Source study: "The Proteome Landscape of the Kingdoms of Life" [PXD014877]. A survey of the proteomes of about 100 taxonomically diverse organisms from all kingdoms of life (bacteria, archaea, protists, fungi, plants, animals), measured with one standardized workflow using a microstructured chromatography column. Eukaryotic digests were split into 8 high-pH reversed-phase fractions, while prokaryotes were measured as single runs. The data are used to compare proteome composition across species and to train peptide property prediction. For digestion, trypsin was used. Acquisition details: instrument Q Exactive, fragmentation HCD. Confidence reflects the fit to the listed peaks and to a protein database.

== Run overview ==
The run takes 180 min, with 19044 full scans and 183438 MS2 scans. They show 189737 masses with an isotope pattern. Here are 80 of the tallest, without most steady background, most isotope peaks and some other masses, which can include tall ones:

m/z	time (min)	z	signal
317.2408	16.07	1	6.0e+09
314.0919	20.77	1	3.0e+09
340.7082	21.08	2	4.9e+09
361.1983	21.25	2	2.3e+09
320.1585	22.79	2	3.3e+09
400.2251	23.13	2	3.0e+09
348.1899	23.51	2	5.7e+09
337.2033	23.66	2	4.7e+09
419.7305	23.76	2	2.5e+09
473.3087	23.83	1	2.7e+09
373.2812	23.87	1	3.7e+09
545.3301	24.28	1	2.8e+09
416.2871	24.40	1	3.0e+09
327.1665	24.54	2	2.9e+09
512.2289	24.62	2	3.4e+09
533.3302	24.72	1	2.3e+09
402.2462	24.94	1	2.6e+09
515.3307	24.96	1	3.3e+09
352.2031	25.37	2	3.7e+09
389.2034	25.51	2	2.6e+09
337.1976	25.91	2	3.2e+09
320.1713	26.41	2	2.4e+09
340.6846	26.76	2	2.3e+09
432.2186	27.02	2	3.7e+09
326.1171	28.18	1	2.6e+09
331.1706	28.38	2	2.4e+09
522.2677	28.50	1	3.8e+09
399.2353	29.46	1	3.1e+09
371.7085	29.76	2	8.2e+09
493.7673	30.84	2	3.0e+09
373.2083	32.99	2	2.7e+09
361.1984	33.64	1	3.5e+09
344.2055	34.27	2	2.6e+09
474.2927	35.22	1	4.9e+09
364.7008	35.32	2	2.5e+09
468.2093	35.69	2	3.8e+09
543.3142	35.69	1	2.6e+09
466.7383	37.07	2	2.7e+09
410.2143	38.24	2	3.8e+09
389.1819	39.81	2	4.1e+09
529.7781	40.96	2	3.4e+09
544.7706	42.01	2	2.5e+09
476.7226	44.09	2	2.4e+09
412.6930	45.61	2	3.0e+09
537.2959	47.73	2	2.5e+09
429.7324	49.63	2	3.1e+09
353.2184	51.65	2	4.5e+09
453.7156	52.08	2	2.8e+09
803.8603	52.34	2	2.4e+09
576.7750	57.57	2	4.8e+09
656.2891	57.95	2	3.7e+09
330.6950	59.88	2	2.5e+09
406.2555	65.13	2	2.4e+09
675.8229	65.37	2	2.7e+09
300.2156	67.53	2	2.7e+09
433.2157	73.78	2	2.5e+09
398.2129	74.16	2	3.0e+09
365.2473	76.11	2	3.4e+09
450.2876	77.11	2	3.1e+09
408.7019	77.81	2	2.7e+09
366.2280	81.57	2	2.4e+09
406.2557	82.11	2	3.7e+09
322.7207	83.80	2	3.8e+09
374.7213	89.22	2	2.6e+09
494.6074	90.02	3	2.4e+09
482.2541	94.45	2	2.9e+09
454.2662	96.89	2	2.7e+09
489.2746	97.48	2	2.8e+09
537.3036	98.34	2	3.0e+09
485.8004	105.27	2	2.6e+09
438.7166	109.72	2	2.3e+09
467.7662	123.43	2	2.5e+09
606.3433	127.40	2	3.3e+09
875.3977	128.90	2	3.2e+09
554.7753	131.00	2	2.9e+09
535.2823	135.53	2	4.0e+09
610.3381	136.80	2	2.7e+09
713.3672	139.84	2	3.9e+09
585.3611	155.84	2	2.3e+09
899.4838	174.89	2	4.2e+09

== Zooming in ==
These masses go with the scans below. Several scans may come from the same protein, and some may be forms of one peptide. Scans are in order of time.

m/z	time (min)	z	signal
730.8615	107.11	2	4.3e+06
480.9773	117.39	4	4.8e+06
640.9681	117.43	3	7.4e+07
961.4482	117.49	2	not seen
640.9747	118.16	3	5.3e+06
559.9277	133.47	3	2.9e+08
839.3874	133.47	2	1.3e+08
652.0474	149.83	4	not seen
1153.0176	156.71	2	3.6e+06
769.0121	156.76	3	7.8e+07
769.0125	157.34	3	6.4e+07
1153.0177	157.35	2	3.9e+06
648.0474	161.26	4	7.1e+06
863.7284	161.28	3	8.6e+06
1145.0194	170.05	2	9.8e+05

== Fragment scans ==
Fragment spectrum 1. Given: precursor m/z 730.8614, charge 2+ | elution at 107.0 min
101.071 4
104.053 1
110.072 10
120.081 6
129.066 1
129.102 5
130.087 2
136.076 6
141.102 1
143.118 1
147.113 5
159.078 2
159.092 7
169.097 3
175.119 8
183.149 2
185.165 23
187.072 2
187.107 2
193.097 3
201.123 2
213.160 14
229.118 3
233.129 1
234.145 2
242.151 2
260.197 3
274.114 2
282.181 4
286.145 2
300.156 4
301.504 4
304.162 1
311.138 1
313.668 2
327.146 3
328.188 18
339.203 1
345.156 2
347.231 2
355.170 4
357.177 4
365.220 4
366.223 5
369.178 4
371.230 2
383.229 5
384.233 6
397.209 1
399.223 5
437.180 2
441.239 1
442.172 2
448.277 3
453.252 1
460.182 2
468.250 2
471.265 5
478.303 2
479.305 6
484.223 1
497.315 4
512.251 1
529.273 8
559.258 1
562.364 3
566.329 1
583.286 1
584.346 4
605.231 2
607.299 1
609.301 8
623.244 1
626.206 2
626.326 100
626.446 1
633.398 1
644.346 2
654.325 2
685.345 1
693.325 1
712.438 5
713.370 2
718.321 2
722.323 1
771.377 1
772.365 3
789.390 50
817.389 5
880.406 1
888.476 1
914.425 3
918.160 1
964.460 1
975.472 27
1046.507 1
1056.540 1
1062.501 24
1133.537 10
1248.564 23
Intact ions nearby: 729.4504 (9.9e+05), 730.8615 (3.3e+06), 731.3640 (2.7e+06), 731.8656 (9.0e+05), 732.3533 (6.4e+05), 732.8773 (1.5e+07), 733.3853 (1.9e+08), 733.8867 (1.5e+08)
Peak labels:
- y5, 626.326
- y6, 789.390
- y7, 975.472
- y8, 1062.501
- y10, 1248.564
- a2, 185.165
- b3, 328.188
- b2, 213.160
- y9, 1133.537
- y4, 529.273
- y5-NH3, 609.301
- y1, 175.119
- W immonium, 159.092
- Y immonium, 136.076
- b4, 399.223
- b7-H2O, 817.389
- LDA internal, 300.156
- Q immonium, 101.071
- LD internal, 229.118
- y6-NH3, 772.365
- ASW-H2O internal, 327.146
- AS internal, 159.078
- b6-H2O, 654.325
- b5-H2O, 468.250
- ASW internal, 345.156
- LD-CO internal, 201.123
- DASW internal, 460.182
- DA internal, 187.072
- a4, 371.230
- SWY internal, 437.180
- y4-NH3, 512.251
- y2, 304.162
- y6-H2O, 771.377
What it could be:
* VLDASWYPPQER: 0.99
Protein: Thiosulfate sulfurtransferase (TST, F1NDP5)

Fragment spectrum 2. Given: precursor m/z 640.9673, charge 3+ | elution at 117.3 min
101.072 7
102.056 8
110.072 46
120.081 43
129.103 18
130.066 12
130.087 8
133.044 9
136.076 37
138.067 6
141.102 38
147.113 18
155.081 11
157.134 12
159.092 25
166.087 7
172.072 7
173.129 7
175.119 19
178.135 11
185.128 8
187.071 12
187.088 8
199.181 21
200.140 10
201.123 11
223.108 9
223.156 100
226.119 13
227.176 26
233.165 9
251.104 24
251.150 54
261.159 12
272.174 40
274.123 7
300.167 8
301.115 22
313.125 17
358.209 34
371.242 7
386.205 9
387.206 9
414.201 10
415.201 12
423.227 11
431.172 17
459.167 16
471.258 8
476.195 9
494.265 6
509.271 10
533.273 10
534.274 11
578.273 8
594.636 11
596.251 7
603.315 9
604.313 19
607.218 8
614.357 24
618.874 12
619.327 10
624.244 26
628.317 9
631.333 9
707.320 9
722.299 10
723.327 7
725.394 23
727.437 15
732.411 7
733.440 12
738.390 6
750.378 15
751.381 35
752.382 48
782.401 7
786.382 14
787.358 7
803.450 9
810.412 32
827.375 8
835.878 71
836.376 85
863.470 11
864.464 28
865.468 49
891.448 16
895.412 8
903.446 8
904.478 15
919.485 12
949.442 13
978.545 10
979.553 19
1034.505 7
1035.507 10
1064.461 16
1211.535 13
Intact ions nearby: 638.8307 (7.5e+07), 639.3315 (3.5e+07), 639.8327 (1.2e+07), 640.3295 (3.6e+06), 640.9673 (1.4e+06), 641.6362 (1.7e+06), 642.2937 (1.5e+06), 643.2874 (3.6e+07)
Peak labels:
- a2, 223.156
- y14(2+) iso1, 836.376
- y14(2+), 835.878
- b2, 251.150
- H immonium, 110.072
- F immonium, 120.081
- y1, 147.113
- y1-H2O, 129.103
- y8, 1064.461
- y9, 1211.535
- PGA internal, 226.119
- y7, 949.442
- b10-H2O(2+), 534.274
- y5, 707.320
- C(cam) immonium, 133.044
- y1-NH3, 130.087
- E immonium, 102.056
- y4, 578.273
- y14-NH3(2+), 827.375
- y11(2+), 723.327
- y13(2+), 787.358
What it could be:
* HIPGASFFDIEEC(cam)RDK: 0.99
Protein: Thiosulfate sulfurtransferase (TST, F1NDP5)

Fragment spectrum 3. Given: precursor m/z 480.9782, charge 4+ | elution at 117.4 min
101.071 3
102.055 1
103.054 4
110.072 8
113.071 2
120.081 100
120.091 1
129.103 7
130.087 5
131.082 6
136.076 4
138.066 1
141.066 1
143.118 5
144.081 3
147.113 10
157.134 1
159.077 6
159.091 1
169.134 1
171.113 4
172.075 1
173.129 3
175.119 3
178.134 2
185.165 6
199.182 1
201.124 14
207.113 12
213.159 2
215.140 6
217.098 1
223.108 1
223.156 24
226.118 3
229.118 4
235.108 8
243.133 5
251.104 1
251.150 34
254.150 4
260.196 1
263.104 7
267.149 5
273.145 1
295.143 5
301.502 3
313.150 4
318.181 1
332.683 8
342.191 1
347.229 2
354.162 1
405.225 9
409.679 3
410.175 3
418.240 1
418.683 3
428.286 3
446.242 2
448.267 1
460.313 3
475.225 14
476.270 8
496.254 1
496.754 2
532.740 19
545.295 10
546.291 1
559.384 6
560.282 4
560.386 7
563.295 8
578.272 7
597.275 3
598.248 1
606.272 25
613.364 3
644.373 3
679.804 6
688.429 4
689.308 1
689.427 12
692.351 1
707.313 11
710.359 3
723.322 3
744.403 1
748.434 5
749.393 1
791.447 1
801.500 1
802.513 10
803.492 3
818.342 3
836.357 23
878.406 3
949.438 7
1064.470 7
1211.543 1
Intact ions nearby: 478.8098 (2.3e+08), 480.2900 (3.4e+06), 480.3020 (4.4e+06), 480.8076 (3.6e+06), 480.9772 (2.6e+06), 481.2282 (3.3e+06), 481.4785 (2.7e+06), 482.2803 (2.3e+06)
The same neutral mass as scan 2, at another charge and at about the same time. The peaks in common include that scan's b2, y1, y4, y5, y7, y8, y9 and y11(2+).
Peak labels:
- F immonium, 120.081
- b2, 251.150
- y9(2+), 606.272
- a2, 223.156
- y6, 836.357
- y8(2+), 532.740
- y7(2+), 475.225
- DI-CO internal, 201.124
- SF-CO internal, 207.113
- y5, 707.313
- y1, 147.113
- b4, 405.225
- H immonium, 110.072
- SF internal, 235.108
- b6, 563.295
- FD internal, 263.104
- y8, 1064.470
- y4, 578.272
- y7, 949.438
- y1-H2O, 129.103
- AS-CO internal, 131.082
- AS internal, 159.077
- y10(2+), 679.804
- IE-CO internal, 215.140
- FF-CO internal, 267.149
- IE internal, 243.133
- y1-NH3, 130.087
- FF internal, 295.143
- PGAS internal, 313.150
- DI internal, 229.118
- y6-H2O(2+), 409.679
- y6(2+), 418.683
- y6-NH3(2+), 410.175
- y6-H2O, 818.342
- b7, 710.359
- y11(2+), 723.322
- PGA internal, 226.118
- y5-H2O, 689.308
- b7-H2O, 692.351
- y5(2+), 354.162
- AS-H2O internal, 141.066
- E immonium, 102.055
- y9, 1211.543
- b6-H2O(2+), 273.145
- SF-H2O internal, 217.098
- y3, 418.240
What it could be:
* HIPGASFFDIEEC(cam)RDK: 0.99
Protein: Thiosulfate sulfurtransferase (TST, F1NDP5)

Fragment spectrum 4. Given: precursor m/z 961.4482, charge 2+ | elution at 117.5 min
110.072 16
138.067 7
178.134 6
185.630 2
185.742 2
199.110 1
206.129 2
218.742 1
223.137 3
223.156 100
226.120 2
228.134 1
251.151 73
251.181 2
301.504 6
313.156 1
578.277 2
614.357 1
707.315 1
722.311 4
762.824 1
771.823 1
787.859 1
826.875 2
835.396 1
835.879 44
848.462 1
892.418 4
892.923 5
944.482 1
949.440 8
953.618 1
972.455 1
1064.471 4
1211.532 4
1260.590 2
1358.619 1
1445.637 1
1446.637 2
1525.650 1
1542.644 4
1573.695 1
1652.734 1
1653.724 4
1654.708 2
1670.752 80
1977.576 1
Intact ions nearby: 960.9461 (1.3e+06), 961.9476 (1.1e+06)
Peak labels:
- a2, 223.156
- y14, 1670.752
- b2, 251.151
- y14(2+), 835.879
- H immonium, 110.072
- y7, 949.440
- y15(2+) iso1, 892.923
- y9, 1211.532
- y15(2+), 892.418
- y14-NH3, 1653.724
- y8, 1064.471
- y14-H2O(2+), 826.875
- y4, 578.277
- PGA internal, 226.120
- y11 iso1, 1446.637
- y11, 1445.637
- y13, 1573.695
- y10, 1358.619
- y5, 707.315
- y14-H2O, 1652.734
- b9, 972.455
What it could be:
* HIPGASFFDIEEC(cam)RDK picked at isotope +1: 0.99
Protein: Thiosulfate sulfurtransferase (TST, F1NDP5)

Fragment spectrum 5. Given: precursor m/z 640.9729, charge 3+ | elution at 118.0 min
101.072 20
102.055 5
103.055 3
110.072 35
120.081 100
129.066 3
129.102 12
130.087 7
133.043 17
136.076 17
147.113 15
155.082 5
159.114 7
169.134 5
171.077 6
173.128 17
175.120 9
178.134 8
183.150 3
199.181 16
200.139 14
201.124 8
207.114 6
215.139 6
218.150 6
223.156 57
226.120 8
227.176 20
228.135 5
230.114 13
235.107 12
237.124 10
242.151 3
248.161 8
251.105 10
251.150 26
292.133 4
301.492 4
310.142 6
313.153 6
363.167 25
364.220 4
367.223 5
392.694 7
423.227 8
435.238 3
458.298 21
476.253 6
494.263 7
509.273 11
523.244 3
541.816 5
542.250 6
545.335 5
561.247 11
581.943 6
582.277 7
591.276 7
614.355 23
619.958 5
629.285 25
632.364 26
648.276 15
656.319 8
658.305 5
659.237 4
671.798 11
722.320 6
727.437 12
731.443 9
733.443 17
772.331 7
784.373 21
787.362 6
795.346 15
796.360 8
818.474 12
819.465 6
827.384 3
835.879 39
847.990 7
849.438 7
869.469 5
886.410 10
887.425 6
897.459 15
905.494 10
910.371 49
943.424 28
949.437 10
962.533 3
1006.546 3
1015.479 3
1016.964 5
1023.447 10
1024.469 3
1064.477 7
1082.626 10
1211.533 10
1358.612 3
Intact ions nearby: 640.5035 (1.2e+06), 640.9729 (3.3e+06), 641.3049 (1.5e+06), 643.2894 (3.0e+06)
Same neutral mass as scan 3, in a different charge state. The peaks in common include that scan's b2, y1, y7, y8 and y9.
Peak labels:
- F immonium, 120.081
- a2, 223.156
- y14(2+), 835.879
- H immonium, 110.072
- b2, 251.150
- GASF internal, 363.167
- C(cam) immonium, 133.043
- y1, 147.113
- y1-H2O, 129.102
- y4-NH3, 561.247
- y9, 1211.533
- y7, 949.437
- PGA internal, 226.120
- y8, 1064.477
- y1-NH3, 130.087
- y13(2+), 787.362
- PGAS internal, 313.153
- b5, 476.253
- E immonium, 102.055
- y10, 1358.612
What it could be:
* HIPGASFFDIEEC(cam)RDK: 0.90
Protein: Thiosulfate sulfurtransferase (TST, F1NDP5)

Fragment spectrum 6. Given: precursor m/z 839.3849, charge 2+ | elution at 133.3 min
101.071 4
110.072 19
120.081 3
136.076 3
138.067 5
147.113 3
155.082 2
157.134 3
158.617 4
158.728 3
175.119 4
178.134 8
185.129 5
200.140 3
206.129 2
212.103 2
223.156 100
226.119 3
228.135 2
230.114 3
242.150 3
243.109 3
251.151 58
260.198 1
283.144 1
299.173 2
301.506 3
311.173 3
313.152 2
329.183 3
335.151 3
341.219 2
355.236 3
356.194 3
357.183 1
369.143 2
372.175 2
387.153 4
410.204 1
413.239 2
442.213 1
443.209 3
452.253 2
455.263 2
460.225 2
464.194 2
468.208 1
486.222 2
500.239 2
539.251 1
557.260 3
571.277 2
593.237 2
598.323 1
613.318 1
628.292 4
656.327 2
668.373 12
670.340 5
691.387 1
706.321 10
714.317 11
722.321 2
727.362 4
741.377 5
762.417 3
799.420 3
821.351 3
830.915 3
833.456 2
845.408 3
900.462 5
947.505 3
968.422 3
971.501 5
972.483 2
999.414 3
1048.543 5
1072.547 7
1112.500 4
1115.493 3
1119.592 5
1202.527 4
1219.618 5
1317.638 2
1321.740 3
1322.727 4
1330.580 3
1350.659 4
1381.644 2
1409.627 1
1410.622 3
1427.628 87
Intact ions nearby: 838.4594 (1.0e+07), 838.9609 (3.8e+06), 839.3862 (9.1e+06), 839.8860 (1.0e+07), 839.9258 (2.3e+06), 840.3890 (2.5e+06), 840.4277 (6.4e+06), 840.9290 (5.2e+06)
Compared with scan 2, the neutral mass is about 243.12 Da lighter. Shared peaks include that scan's b2. Moved by the same mass: scan 2's y4 to 335.151 (y2 here), y5 to 464.194 (y3 here), y7 to 706.321 (y5 here), y8 to 821.351 (y6 here), y9 to 968.422 (y7 here).
Peak labels:
- a2, 223.156
- y12, 1427.628
- b2, 251.151
- H immonium, 110.072
- y12(2+), 714.317
- y5, 706.321
- y9, 1202.527
- y1, 175.119
- F immonium, 120.081
- y2, 335.151
- y11, 1330.580
- y7, 968.422
- y6, 821.351
- y12-NH3, 1410.622
- y8, 1115.493
- PGA internal, 226.119
- y3, 464.194
- PG internal, 155.082
- y4, 593.237
- IEE internal, 372.175
- PGAS internal, 313.152
- y12-H2O, 1409.627
What it could be:
* HIPGASFFDIEEC(cam)R: 0.99
Protein: Thiosulfate sulfurtransferase (TST, F1NDP5)

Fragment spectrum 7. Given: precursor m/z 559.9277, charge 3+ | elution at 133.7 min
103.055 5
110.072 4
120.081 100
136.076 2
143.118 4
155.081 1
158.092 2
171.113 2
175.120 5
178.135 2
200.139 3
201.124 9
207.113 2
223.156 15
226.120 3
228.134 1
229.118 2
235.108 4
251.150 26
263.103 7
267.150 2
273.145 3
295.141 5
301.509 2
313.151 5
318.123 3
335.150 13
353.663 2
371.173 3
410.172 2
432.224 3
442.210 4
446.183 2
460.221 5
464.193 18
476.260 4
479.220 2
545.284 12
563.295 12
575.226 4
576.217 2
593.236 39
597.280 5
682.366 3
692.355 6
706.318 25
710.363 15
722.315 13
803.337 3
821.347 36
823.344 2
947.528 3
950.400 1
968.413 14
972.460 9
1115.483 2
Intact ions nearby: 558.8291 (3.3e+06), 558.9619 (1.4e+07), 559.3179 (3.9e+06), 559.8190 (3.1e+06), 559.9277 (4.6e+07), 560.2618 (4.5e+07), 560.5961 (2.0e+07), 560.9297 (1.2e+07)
The same neutral mass as scan 6, at another charge and at about the same time. The peaks in common include scan 6's y1, y2, y3, y4, y5, y6, y7 and y8.
Peak labels:
- F immonium, 120.081
- y4, 593.236
- y6, 821.347
- b2, 251.150
- y5, 706.318
- y3, 464.193
- b7, 710.363
- a2, 223.156
- y7, 968.413
- y2, 335.150
- b6, 563.295
- b6-H2O, 545.284
- DI-CO internal, 201.124
- b9, 972.460
- FD internal, 263.103
- b7-H2O, 692.355
- y1, 175.120
- PGASF internal, 460.221
- PGAS internal, 313.151
- b5, 476.260
- H immonium, 110.072
- y4-H2O, 575.226
- SF internal, 235.108
- y2-NH3, 318.123
- b6-H2O(2+), 273.145
- a7, 682.366
- PGA internal, 226.120
- y6-H2O, 803.337
- DI internal, 229.118
- y1-NH3, 158.092
- FFD internal, 410.172
- y3-H2O, 446.183
- SF-CO internal, 207.113
- y8, 1115.483
- y5(2+), 353.663
- PG internal, 155.081
- y7-H2O, 950.400
What it could be:
* HIPGASFFDIEEC(cam)R: 0.99
Protein: Thiosulfate sulfurtransferase (TST, F1NDP5)

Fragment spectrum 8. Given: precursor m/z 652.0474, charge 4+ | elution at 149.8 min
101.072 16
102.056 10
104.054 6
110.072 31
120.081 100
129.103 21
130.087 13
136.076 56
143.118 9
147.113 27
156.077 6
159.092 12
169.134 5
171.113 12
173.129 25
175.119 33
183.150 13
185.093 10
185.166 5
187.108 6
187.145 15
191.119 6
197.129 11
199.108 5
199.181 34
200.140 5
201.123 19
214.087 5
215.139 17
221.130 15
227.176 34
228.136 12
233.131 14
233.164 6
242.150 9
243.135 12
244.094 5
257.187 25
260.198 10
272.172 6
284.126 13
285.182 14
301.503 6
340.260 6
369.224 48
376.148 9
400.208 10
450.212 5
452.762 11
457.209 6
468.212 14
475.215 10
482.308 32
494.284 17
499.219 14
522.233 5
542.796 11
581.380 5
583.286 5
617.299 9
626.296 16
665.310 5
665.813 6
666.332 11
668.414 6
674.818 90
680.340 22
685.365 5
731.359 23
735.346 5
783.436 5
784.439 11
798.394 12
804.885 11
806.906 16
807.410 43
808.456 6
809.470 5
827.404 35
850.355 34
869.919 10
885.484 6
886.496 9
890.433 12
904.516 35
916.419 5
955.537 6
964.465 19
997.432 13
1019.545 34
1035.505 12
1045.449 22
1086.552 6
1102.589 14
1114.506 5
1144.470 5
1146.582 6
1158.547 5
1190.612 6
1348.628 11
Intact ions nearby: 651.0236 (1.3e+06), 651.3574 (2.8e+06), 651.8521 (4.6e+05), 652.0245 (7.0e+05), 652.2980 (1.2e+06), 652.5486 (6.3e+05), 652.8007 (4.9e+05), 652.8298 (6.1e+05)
Peak labels:
- F immonium, 120.081
- y12(2+), 674.818
- Y immonium, 136.076
- y7, 827.404
- b7, 850.355
- y1, 175.119
- H immonium, 110.072
- y13(2+), 731.359
- y6, 680.340
- y8, 964.465
- y11(2+), 626.296
- b8(2+), 499.219
- b2-NH3, 284.126
- b8, 997.432
- y9, 1035.505
- y12, 1348.628
- y14(2+), 804.885
- E immonium, 102.056
- b4, 475.215
- y12-H2O(2+), 665.813
- M immonium, 104.054
- b4-H2O, 457.209
- b9, 1144.470
- PSEAH internal, 522.233
- y12(3+), 450.212
What it could be:
* DK(cam)SSPYDFM(ox)LPSEAHFADYVGR: 0.70
Protein: Thiosulfate sulfurtransferase (TST, F1NDP5), if the peptide is right

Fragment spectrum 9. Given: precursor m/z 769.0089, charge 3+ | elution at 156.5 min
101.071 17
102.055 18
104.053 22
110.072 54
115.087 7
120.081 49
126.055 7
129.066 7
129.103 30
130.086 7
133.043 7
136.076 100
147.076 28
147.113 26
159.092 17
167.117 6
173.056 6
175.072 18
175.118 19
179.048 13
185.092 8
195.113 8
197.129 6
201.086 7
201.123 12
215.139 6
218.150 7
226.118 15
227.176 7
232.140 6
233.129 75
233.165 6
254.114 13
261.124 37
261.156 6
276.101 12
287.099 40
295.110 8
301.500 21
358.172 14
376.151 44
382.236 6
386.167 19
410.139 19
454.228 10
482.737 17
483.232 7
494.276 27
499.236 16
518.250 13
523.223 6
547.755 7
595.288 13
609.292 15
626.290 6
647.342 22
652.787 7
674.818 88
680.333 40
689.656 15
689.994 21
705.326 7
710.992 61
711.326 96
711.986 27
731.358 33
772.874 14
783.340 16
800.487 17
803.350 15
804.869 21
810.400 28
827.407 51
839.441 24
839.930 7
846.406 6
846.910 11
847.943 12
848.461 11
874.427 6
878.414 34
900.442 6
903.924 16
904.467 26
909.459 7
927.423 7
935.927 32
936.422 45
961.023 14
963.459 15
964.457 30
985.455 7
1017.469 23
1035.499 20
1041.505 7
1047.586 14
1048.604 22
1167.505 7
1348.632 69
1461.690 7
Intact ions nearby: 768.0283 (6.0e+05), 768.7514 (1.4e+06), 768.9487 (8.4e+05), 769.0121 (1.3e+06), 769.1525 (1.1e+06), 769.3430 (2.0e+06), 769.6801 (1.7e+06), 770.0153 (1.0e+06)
Peak labels:
- Y immonium, 136.076
- y18(3+) iso1, 711.326
- y12(2+), 674.818
- PY-CO internal, 233.129
- y12, 1348.632
- y18(3+), 710.992
- H immonium, 110.072
- y7, 827.407
- F immonium, 120.081
- y16(2+) iso1, 936.422
- PYD internal, 376.151
- y6, 680.333
- PY internal, 261.124
- y15(2+), 878.414
- y13(2+), 731.358
- y16(2+), 935.927
- y8, 964.457
- a2, 147.076
- y4, 494.276
- y17(2+), 1017.469
- M immonium, 104.053
- y14(2+), 804.869
- y9, 1035.499
- DFM(ox) internal, 410.139
- y1, 175.118
- E immonium, 102.055
- b2, 175.072
- y8(2+), 482.737
- PYDFM(ox)L internal, 783.340
- y16-CH4SO(2+), 903.924
- y5, 609.292
- y14-CH4SO(2+), 772.874
- y9(2+), 518.250
- b3-H2O, 254.114
- y15-CH4SO(2+) iso1, 846.910
- SP internal, 185.092
- FM(ox) internal, 295.110
- y13, 1461.690
- EA internal, 201.086
- y16-NH3(2+), 927.423
- y17-CH4SO(2+), 985.455
- DFM(ox)L internal, 523.223
- y11(2+), 626.290
- y15-CH4SO(2+), 846.406
- y2, 232.140
What it could be:
* SSPYDFM(ox)LPSEAHFADYVGR: 0.99
Protein: Thiosulfate sulfurtransferase (TST, F1NDP5)

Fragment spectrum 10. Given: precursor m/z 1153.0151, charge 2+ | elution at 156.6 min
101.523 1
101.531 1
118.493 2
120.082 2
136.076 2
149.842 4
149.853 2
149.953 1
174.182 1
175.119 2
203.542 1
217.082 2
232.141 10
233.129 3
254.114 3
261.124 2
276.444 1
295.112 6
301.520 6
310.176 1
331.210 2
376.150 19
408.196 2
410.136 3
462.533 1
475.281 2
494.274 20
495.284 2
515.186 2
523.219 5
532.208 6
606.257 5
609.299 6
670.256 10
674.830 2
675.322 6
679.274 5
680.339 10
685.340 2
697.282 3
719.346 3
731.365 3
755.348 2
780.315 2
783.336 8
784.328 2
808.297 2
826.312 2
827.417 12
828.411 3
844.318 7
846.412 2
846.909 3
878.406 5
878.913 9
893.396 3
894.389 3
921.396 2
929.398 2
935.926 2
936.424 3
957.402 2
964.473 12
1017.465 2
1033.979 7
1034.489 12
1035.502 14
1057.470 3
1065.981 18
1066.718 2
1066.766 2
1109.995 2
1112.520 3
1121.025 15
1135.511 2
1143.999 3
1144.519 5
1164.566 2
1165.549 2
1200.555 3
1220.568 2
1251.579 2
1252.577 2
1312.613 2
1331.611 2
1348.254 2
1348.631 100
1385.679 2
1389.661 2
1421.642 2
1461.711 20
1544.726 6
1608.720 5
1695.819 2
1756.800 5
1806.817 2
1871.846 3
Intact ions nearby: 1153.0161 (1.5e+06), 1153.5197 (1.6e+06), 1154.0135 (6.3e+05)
Same neutral mass as scan 9, at another charge and at about the same time. Recurring here: that scan's y9, y12, y12(2+), y13, y13(2+), y15(2+), y16(2+) and y17(2+).
Peak labels:
- y12, 1348.631
- y4, 494.274
- y13, 1461.711
- PYD internal, 376.150
- y18(2+), 1065.981
- prec-CH4SO(2+), 1121.025
- y9, 1035.502
- y7, 827.417
- y8, 964.473
- y2, 232.141
- PYDFM(ox) internal, 670.256
- y6, 680.339
- y15(2+) iso1, 878.913
- PYDFM(ox)L internal, 783.336
- b7, 844.318
- y5, 609.299
- b5-H2O, 532.208
- FM(ox) internal, 295.112
- y15(2+), 878.406
- b6-H2O, 679.274
- y14, 1608.720
- prec-NH3(2+), 1144.519
- PYDF internal, 523.219
- y13(2+), 731.365
- y16(2+) iso1, 936.424
- y15-CH4SO(2+) iso1, 846.909
- PY-CO internal, 233.129
- b6, 697.282
- DFM(ox) internal, 410.136
- prec-H2O(2+), 1143.999
- b3-H2O, 254.114
- y18-NH3(2+), 1057.470
- y11 iso1, 1252.577
- y1, 175.119
- b7-H2O, 826.312
- PY internal, 261.124
- y11, 1251.579
- y15-CH4SO(2+), 846.412
- y16(2+), 935.926
- b8, 957.402
- y17(2+), 1017.465
- y12-NH3, 1331.611
- y12(2+), 674.830
- y10, 1164.566
- F immonium, 120.082
- y3, 331.210
- SE internal, 217.082
- Y immonium, 136.076
- FM(ox)L internal, 408.196
What it could be:
* SSPYDFM(ox)LPSEAHFADYVGR: 0.99
Protein: Thiosulfate sulfurtransferase (TST, F1NDP5)

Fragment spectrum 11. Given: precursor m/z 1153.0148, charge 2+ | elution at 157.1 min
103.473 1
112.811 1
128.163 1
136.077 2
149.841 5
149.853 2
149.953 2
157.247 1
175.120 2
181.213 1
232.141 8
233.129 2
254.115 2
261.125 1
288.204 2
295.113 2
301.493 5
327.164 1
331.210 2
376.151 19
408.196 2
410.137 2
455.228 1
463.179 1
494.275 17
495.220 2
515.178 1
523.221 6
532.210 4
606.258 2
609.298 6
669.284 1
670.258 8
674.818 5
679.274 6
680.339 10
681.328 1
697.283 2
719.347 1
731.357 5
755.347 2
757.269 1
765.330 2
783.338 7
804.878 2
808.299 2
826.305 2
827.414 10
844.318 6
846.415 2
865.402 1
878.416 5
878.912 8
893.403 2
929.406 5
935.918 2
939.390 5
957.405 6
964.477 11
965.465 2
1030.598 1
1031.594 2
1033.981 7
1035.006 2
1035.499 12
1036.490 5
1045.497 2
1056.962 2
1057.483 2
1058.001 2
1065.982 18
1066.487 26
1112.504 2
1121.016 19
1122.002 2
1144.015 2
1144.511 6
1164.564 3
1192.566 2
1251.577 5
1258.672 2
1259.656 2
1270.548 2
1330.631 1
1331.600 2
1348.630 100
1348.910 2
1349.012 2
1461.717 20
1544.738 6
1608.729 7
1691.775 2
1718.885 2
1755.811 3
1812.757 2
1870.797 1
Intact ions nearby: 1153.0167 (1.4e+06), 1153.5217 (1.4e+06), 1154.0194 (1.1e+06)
Same precursor as scan 10. Shared peaks include scan 10's y12, y12(2+), y13, y13(2+), y14, y15(2+), y16(2+) and y18(2+).
Peak labels:
- y12, 1348.630
- y18(2+) iso1, 1066.487
- y13, 1461.717
- prec-CH4SO(2+), 1121.016
- PYD internal, 376.151
- y18(2+), 1065.982
- y4, 494.275
- y9, 1035.499
- y8, 964.477
- y6, 680.339
- y7, 827.414
- PYDFM(ox) internal, 670.258
- y15(2+) iso1, 878.912
- y2, 232.141
- PYDFM(ox)L internal, 783.338
- y14, 1608.729
- y18-CH4SO(2+), 1033.981
- b7, 844.318
- b8, 957.405
- prec-NH3(2+), 1144.511
- PYDF internal, 523.221
- b6-H2O, 679.274
- y5, 609.298
- y15(2+), 878.416
- y11, 1251.577
- b8-H2O, 939.390
- y13(2+), 731.357
- y12(2+), 674.818
- a8, 929.406
- b5-H2O, 532.210
- y10, 1164.564
- y15, 1755.811
- prec-H2O(2+), 1144.015
- b8-CH4SO, 893.403
- PY-CO internal, 233.129
- b6, 697.283
- y1, 175.120
- b19-H2O(2+), 1056.962
- b7-H2O, 826.305
- y14(2+), 804.878
- y16(2+), 935.918
- y12-NH3, 1331.600
- b3-H2O, 254.115
- FM(ox) internal, 295.113
- y3, 331.210
- DFM(ox) internal, 410.137
- y15-CH4SO(2+), 846.415
- y18-NH3(2+), 1057.483
- b11, 1270.548
- Y immonium, 136.077
- FM(ox)L internal, 408.196
- y12-H2O, 1330.631
- PY internal, 261.125
- a6, 669.284
What it could be:
* SSPYDFM(ox)LPSEAHFADYVGR: 0.99
Protein: Thiosulfate sulfurtransferase (TST, F1NDP5)

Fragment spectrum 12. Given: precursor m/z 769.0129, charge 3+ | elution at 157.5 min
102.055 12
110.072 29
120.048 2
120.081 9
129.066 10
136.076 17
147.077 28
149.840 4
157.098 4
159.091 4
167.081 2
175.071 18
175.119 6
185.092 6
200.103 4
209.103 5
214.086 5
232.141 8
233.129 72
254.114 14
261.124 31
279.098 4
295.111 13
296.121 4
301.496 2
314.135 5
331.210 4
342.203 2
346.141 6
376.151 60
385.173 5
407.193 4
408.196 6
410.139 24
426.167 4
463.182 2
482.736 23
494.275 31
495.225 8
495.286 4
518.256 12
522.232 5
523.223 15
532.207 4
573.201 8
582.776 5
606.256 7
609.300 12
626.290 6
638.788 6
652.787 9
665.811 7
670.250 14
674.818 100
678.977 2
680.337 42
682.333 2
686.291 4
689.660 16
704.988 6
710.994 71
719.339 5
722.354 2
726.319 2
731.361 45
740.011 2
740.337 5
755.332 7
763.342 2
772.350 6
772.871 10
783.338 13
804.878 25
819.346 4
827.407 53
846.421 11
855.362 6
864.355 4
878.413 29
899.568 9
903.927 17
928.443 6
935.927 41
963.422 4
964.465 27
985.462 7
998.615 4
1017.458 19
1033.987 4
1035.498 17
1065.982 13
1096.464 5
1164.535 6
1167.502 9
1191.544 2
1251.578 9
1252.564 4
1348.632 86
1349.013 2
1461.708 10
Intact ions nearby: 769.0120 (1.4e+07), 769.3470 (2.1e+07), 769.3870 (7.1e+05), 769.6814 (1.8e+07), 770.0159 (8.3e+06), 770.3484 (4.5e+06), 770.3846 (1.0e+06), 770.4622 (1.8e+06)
Same neutral mass as scan 10, at another charge. Shared peaks include scan 10's y12, y12(2+), y13, y13(2+), y15(2+), y16(2+), y17(2+) and y18(2+).
Peak labels:
- y12(2+), 674.818
- y12, 1348.632
- PY-CO internal, 233.129
- y18(3+), 710.994
- PYD internal, 376.151
- y7, 827.407
- y13(2+), 731.361
- y6, 680.337
- y16(2+), 935.927
- y4, 494.275
- PY internal, 261.124
- y15(2+), 878.413
- H immonium, 110.072
- a2, 147.077
- y8, 964.465
- y14(2+), 804.878
- DFM(ox) internal, 410.139
- y8(2+), 482.736
- y17(2+), 1017.458
- b2, 175.071
- y9, 1035.498
- Y immonium, 136.076
- y16-CH4SO(2+), 903.927
- PYDF internal, 523.223
- b3-H2O, 254.114
- PYDFM(ox) internal, 670.250
- PYDFM(ox)L internal, 783.338
- FM(ox) internal, 295.111
- y18(2+), 1065.982
- E immonium, 102.055
- y5, 609.300
- y9(2+), 518.256
- y13, 1461.708
- y11, 1251.578
- F immonium, 120.081
- y2, 232.141
- YDFM(ox) internal, 573.201
- y17-CH4SO(2+), 985.462
- y12-H2O(2+), 665.811
- y11(2+), 626.290
- y10, 1164.535
- y1, 175.119
- SP internal, 185.092
- FM(ox)L internal, 408.196
- PSEAH internal, 522.232
- PSEA internal, 385.173
- PSE internal, 314.135
- AH internal, 209.103
- y10(2+), 582.776
- YDF internal, 426.167
- YD internal, 279.098
- y18-CH4SO(2+), 1033.987
- VG internal, 157.098
- b5-H2O, 532.207
- y3, 331.210
- SP-H2O internal, 167.081
- y13-H2O(2+), 722.354
- SPYD internal, 463.182
- prec-NH3(3+), 763.342
What it could be:
* SSPYDFM(ox)LPSEAHFADYVGR: 0.99
Protein: Thiosulfate sulfurtransferase (TST, F1NDP5)

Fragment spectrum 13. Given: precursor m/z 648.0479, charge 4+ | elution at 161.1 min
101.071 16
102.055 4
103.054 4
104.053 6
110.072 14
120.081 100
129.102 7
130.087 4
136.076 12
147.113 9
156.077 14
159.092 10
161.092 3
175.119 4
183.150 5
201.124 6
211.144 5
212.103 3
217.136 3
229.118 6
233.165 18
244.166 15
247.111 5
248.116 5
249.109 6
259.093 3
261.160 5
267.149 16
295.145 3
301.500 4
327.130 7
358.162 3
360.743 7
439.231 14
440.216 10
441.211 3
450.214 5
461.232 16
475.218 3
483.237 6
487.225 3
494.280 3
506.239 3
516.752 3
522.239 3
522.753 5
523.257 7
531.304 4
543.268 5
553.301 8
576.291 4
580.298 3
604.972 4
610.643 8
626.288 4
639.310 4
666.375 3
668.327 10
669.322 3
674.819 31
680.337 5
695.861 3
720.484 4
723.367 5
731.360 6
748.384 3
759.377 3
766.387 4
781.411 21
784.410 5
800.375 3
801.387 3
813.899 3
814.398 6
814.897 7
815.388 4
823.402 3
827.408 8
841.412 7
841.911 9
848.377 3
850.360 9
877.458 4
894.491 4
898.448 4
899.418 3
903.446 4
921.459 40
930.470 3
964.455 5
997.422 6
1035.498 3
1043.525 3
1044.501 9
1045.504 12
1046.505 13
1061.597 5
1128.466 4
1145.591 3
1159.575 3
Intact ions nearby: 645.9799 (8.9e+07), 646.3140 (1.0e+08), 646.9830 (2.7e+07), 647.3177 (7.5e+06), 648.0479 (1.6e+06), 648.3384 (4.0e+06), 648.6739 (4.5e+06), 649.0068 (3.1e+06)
Against scan 12, the neutral mass is about 284.15 Da heavier. Shared peaks include scan 12's y4, y6, y7, y8, y9, y11(2+), y12(2+) and y13(2+).
Peak labels:
- F immonium, 120.081
- y12(2+), 674.819
- H immonium, 110.072
- Y immonium, 136.076
- b7, 850.360
- y7, 827.408
- y13(2+), 731.360
- M immonium, 104.053
- b8, 997.422
- y12(3+), 450.214
- y8, 964.455
- y6, 680.337
- y11(2+), 626.288
- y1, 175.119
- b9, 1128.466
- E immonium, 102.055
- y4, 494.280
- b4, 475.218
- y9, 1035.498
What it could be:
* DK(cam)SSPYDFMLPSEAHFADYVGR: 0.65
* (cam)-DKSSPYDFMLPSEAHFADYVGR: 0.05
Same sequence; the site is what is uncertain.
Protein: Thiosulfate sulfurtransferase (TST, F1NDP5), if the peptide is right

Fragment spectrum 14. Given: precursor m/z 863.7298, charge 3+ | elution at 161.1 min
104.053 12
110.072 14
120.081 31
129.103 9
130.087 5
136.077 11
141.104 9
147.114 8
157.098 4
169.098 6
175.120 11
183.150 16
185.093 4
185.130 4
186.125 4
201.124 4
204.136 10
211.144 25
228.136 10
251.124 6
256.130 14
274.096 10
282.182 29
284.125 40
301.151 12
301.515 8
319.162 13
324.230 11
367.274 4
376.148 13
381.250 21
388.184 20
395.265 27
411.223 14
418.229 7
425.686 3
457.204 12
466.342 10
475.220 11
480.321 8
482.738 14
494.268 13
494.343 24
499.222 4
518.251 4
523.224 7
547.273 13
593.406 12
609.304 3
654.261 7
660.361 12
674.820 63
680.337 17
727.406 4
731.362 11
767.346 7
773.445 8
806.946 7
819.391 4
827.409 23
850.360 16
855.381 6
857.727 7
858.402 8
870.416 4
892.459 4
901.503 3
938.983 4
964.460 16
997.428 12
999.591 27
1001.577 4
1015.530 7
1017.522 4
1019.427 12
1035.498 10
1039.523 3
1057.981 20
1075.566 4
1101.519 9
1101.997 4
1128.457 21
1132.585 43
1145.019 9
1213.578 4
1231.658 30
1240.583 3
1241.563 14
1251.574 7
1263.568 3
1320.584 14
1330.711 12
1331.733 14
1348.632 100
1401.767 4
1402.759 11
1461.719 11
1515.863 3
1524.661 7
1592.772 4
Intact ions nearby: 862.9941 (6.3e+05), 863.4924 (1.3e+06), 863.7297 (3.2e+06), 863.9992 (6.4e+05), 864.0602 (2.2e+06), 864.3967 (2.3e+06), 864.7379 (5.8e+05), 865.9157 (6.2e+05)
Relative to scan 12, the neutral mass is about 284.15 Da heavier. The peaks in common include that scan's y8(2+), y9, y9(2+), y11, y12, y12(2+), y13 and y13(2+).
Peak labels:
- y12, 1348.632
- y12(2+), 674.820
- b2-NH3, 284.125
- F immonium, 120.081
- LP internal, 211.144
- y7, 827.409
- b9, 1128.457
- y18(2+), 1057.981
- b3, 388.184
- y6, 680.337
- LP-CO internal, 183.150
- b7, 850.360
- y8, 964.460
- H immonium, 110.072
- b10, 1241.563
- y8(2+), 482.738
- b11-H2O, 1320.584
- y4, 494.268
- b4-H2O, 457.204
- b8, 997.428
- M immonium, 104.053
- b2, 301.151
- b4, 475.220
- y13(2+), 731.362
- Y immonium, 136.077
- y13, 1461.719
- y1, 175.120
- y9, 1035.498
- y20(2+), 1145.019
- VG-CO internal, 129.103
- y19(2+), 1101.519
- y11, 1251.574
- PYDFML internal, 767.346
- PYDFM internal, 654.261
- prec-H2O(3+), 857.727
- PYDF internal, 523.224
- b8(2+), 499.222
- y15(2+), 870.416
- SP internal, 185.093
- VG internal, 157.098
- y14, 1592.772
- y9(2+), 518.251
- b7(2+), 425.686
- y5, 609.304
What it could be:
* DK(cam)SSPYDFMLPSEAHFADYVGR: 0.70
Protein: Thiosulfate sulfurtransferase (TST, F1NDP5), if the peptide is right

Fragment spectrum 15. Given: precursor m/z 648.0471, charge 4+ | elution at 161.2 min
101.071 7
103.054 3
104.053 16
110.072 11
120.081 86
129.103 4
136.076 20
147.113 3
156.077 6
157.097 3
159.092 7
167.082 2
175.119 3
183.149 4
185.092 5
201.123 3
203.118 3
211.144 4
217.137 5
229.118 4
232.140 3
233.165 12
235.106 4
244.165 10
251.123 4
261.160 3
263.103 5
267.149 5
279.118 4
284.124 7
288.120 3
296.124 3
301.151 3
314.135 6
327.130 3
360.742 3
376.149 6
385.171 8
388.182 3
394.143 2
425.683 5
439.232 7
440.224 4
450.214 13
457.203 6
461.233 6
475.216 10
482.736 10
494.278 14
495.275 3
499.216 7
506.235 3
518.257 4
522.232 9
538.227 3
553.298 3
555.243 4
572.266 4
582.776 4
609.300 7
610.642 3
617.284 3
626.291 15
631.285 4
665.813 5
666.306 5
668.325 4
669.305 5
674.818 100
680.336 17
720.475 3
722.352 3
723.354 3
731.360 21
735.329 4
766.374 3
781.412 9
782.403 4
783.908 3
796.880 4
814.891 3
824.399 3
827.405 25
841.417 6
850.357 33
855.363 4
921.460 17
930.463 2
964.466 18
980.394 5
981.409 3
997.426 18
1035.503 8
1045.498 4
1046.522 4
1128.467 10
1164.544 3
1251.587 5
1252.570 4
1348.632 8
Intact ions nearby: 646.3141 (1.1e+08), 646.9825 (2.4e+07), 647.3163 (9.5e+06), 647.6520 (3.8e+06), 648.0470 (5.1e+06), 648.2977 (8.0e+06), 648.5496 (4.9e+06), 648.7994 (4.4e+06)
Compared with scan 12, the neutral mass is about 284.14 Da heavier. Shared peaks include that scan's y9(2+), y10, y10(2+), y11, y11(2+), y12, y12(2+) and y13(2+).
Peak labels:
- y12(2+), 674.818
- F immonium, 120.081
- b7, 850.357
- y7, 827.405
- y13(2+), 731.360
- Y immonium, 136.076
- b8, 997.426
- y8, 964.466
- y6, 680.336
- M immonium, 104.053
- y11(2+), 626.291
- y12(3+), 450.214
- H immonium, 110.072
- b4, 475.216
- b9, 1128.467
- y8(2+), 482.736
- PSEAH internal, 522.232
- y12, 1348.632
- PSEA internal, 385.171
- y9, 1035.503
- b2-NH3, 284.124
- y5, 609.300
- b8(2+), 499.216
- PYD internal, 376.149
- b4-H2O, 457.203
- PSE internal, 314.135
- SP internal, 185.092
- y12-NH3(2+), 666.306
- b7(2+), 425.683
- DF internal, 263.103
- y11, 1251.587
- b8-NH3, 980.394
- y12-H2O(2+), 665.813
- y10(2+), 582.776
- y14(2+), 796.880
- y9(2+), 518.257
- b6, 735.329
- LP-CO internal, 183.149
- DF-CO internal, 235.106
- b5-NH3, 555.243
- VG-CO internal, 129.103
- FM-CO internal, 251.123
- FM internal, 279.118
- LP internal, 211.144
- b5, 572.266
- PSE-H2O internal, 296.124
- y1, 175.119
- y11-H2O(2+), 617.284
- VG internal, 157.097
- y10, 1164.544
- y13-H2O(2+), 722.352
- y2, 232.140
- b3, 388.182
- b2, 301.151
- SEA internal, 288.120
- SP-H2O internal, 167.082
- DFM internal, 394.143
What it could be:
* DK(cam)SSPYDFMLPSEAHFADYVGR: 0.60
* (cam)-DKSSPYDFMLPSEAHFADYVGR: 0.10
Same sequence; the site is what is uncertain.
Protein: Thiosulfate sulfurtransferase (TST, F1NDP5), if the peptide is right

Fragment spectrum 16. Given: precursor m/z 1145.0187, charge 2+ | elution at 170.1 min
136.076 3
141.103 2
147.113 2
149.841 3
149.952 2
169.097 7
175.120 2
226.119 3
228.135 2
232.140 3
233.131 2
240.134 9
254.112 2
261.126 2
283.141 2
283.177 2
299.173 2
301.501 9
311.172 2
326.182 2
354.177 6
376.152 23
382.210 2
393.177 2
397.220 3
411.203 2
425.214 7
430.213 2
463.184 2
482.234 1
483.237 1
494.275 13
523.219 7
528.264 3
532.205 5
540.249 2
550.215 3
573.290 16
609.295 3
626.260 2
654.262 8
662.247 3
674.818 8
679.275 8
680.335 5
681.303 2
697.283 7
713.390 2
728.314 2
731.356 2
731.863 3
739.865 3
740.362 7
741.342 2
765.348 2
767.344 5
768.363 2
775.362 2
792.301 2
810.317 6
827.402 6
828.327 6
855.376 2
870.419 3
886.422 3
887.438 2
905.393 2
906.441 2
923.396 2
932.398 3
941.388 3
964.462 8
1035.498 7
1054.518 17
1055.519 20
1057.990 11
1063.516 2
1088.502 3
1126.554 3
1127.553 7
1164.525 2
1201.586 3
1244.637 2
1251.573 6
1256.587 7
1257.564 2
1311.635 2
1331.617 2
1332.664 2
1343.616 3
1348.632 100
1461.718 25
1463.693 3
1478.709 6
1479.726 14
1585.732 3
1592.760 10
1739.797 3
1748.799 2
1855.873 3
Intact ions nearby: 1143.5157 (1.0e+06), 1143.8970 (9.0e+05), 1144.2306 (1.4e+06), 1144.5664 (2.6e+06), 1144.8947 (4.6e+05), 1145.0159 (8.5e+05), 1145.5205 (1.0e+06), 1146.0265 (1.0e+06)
Against scan 9, the neutral mass is about 15.98 Da lighter. Recurring here: that scan's y6, y7, y8, y9, y12, y12(2+), y13 and y13(2+). Shifted by that mass, divided by the ion's charge: that scan's y15(2+) to 870.419.
Peak labels:
- y12, 1348.632
- y13, 1461.718
- PYD internal, 376.152
- y4, 494.275
- y18(2+), 1057.990
- y14, 1592.760
- y8, 964.462
- b6-H2O, 679.275
- y12(2+), 674.818
- PYDFM internal, 654.262
- PYDF internal, 523.219
- y9, 1035.498
- b6, 697.283
- b7, 828.327
- y7, 827.402
- b7-H2O, 810.317
- y11, 1251.573
- b5-H2O, 532.205
- y6, 680.335
- PYDFML internal, 767.344
- y5, 609.295
- y2, 232.140
- y15(2+), 870.419
- y13(2+) iso1, 731.863
- Y immonium, 136.076
- b5, 550.215
- y15, 1739.797
- y13(2+), 731.356
- y12-NH3, 1331.617
- b8-H2O, 923.396
- y10, 1164.525
- b3-H2O, 254.112
- y1, 175.120
- SPYD internal, 463.184
What it could be:
* SSPYDFMLPSEAHFADYVGR: 0.99
Protein: Thiosulfate sulfurtransferase (TST, F1NDP5)

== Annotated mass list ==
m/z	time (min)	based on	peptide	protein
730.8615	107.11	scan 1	VLDASWYPPQER	TST
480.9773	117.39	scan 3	HIPGASFFDIEEC(cam)RDK	TST
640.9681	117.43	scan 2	HIPGASFFDIEEC(cam)RDK	TST
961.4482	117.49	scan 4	HIPGASFFDIEEC(cam)RDK picked at isotope +1	TST
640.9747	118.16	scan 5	HIPGASFFDIEEC(cam)RDK	TST
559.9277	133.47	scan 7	HIPGASFFDIEEC(cam)R	TST
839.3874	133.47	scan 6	HIPGASFFDIEEC(cam)R	TST
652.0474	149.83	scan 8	DK(cam)SSPYDFM(ox)LPSEAHFADYVGR (uncertain)	TST, if the peptide is right
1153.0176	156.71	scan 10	SSPYDFM(ox)LPSEAHFADYVGR	TST
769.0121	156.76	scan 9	SSPYDFM(ox)LPSEAHFADYVGR	TST
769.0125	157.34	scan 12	SSPYDFM(ox)LPSEAHFADYVGR	TST
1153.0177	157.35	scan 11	SSPYDFM(ox)LPSEAHFADYVGR	TST
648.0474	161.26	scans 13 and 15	DK(cam)SSPYDFMLPSEAHFADYVGR (uncertain)	TST, if the peptide is right
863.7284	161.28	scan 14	DK(cam)SSPYDFMLPSEAHFADYVGR (uncertain)	TST, if the peptide is right
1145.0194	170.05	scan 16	SSPYDFMLPSEAHFADYVGR	TST

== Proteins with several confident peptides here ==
- Scans 1, 2, 3, 4, 5, 6, 7, 9, 10, 11, 12 and 16: 4 peptides of Thiosulfate sulfurtransferase (TST, F1NDP5). These scans cover residues 31-42 and 52-87 of its 294 residues. Scans 8, 13, 14 and 15 may belong here too.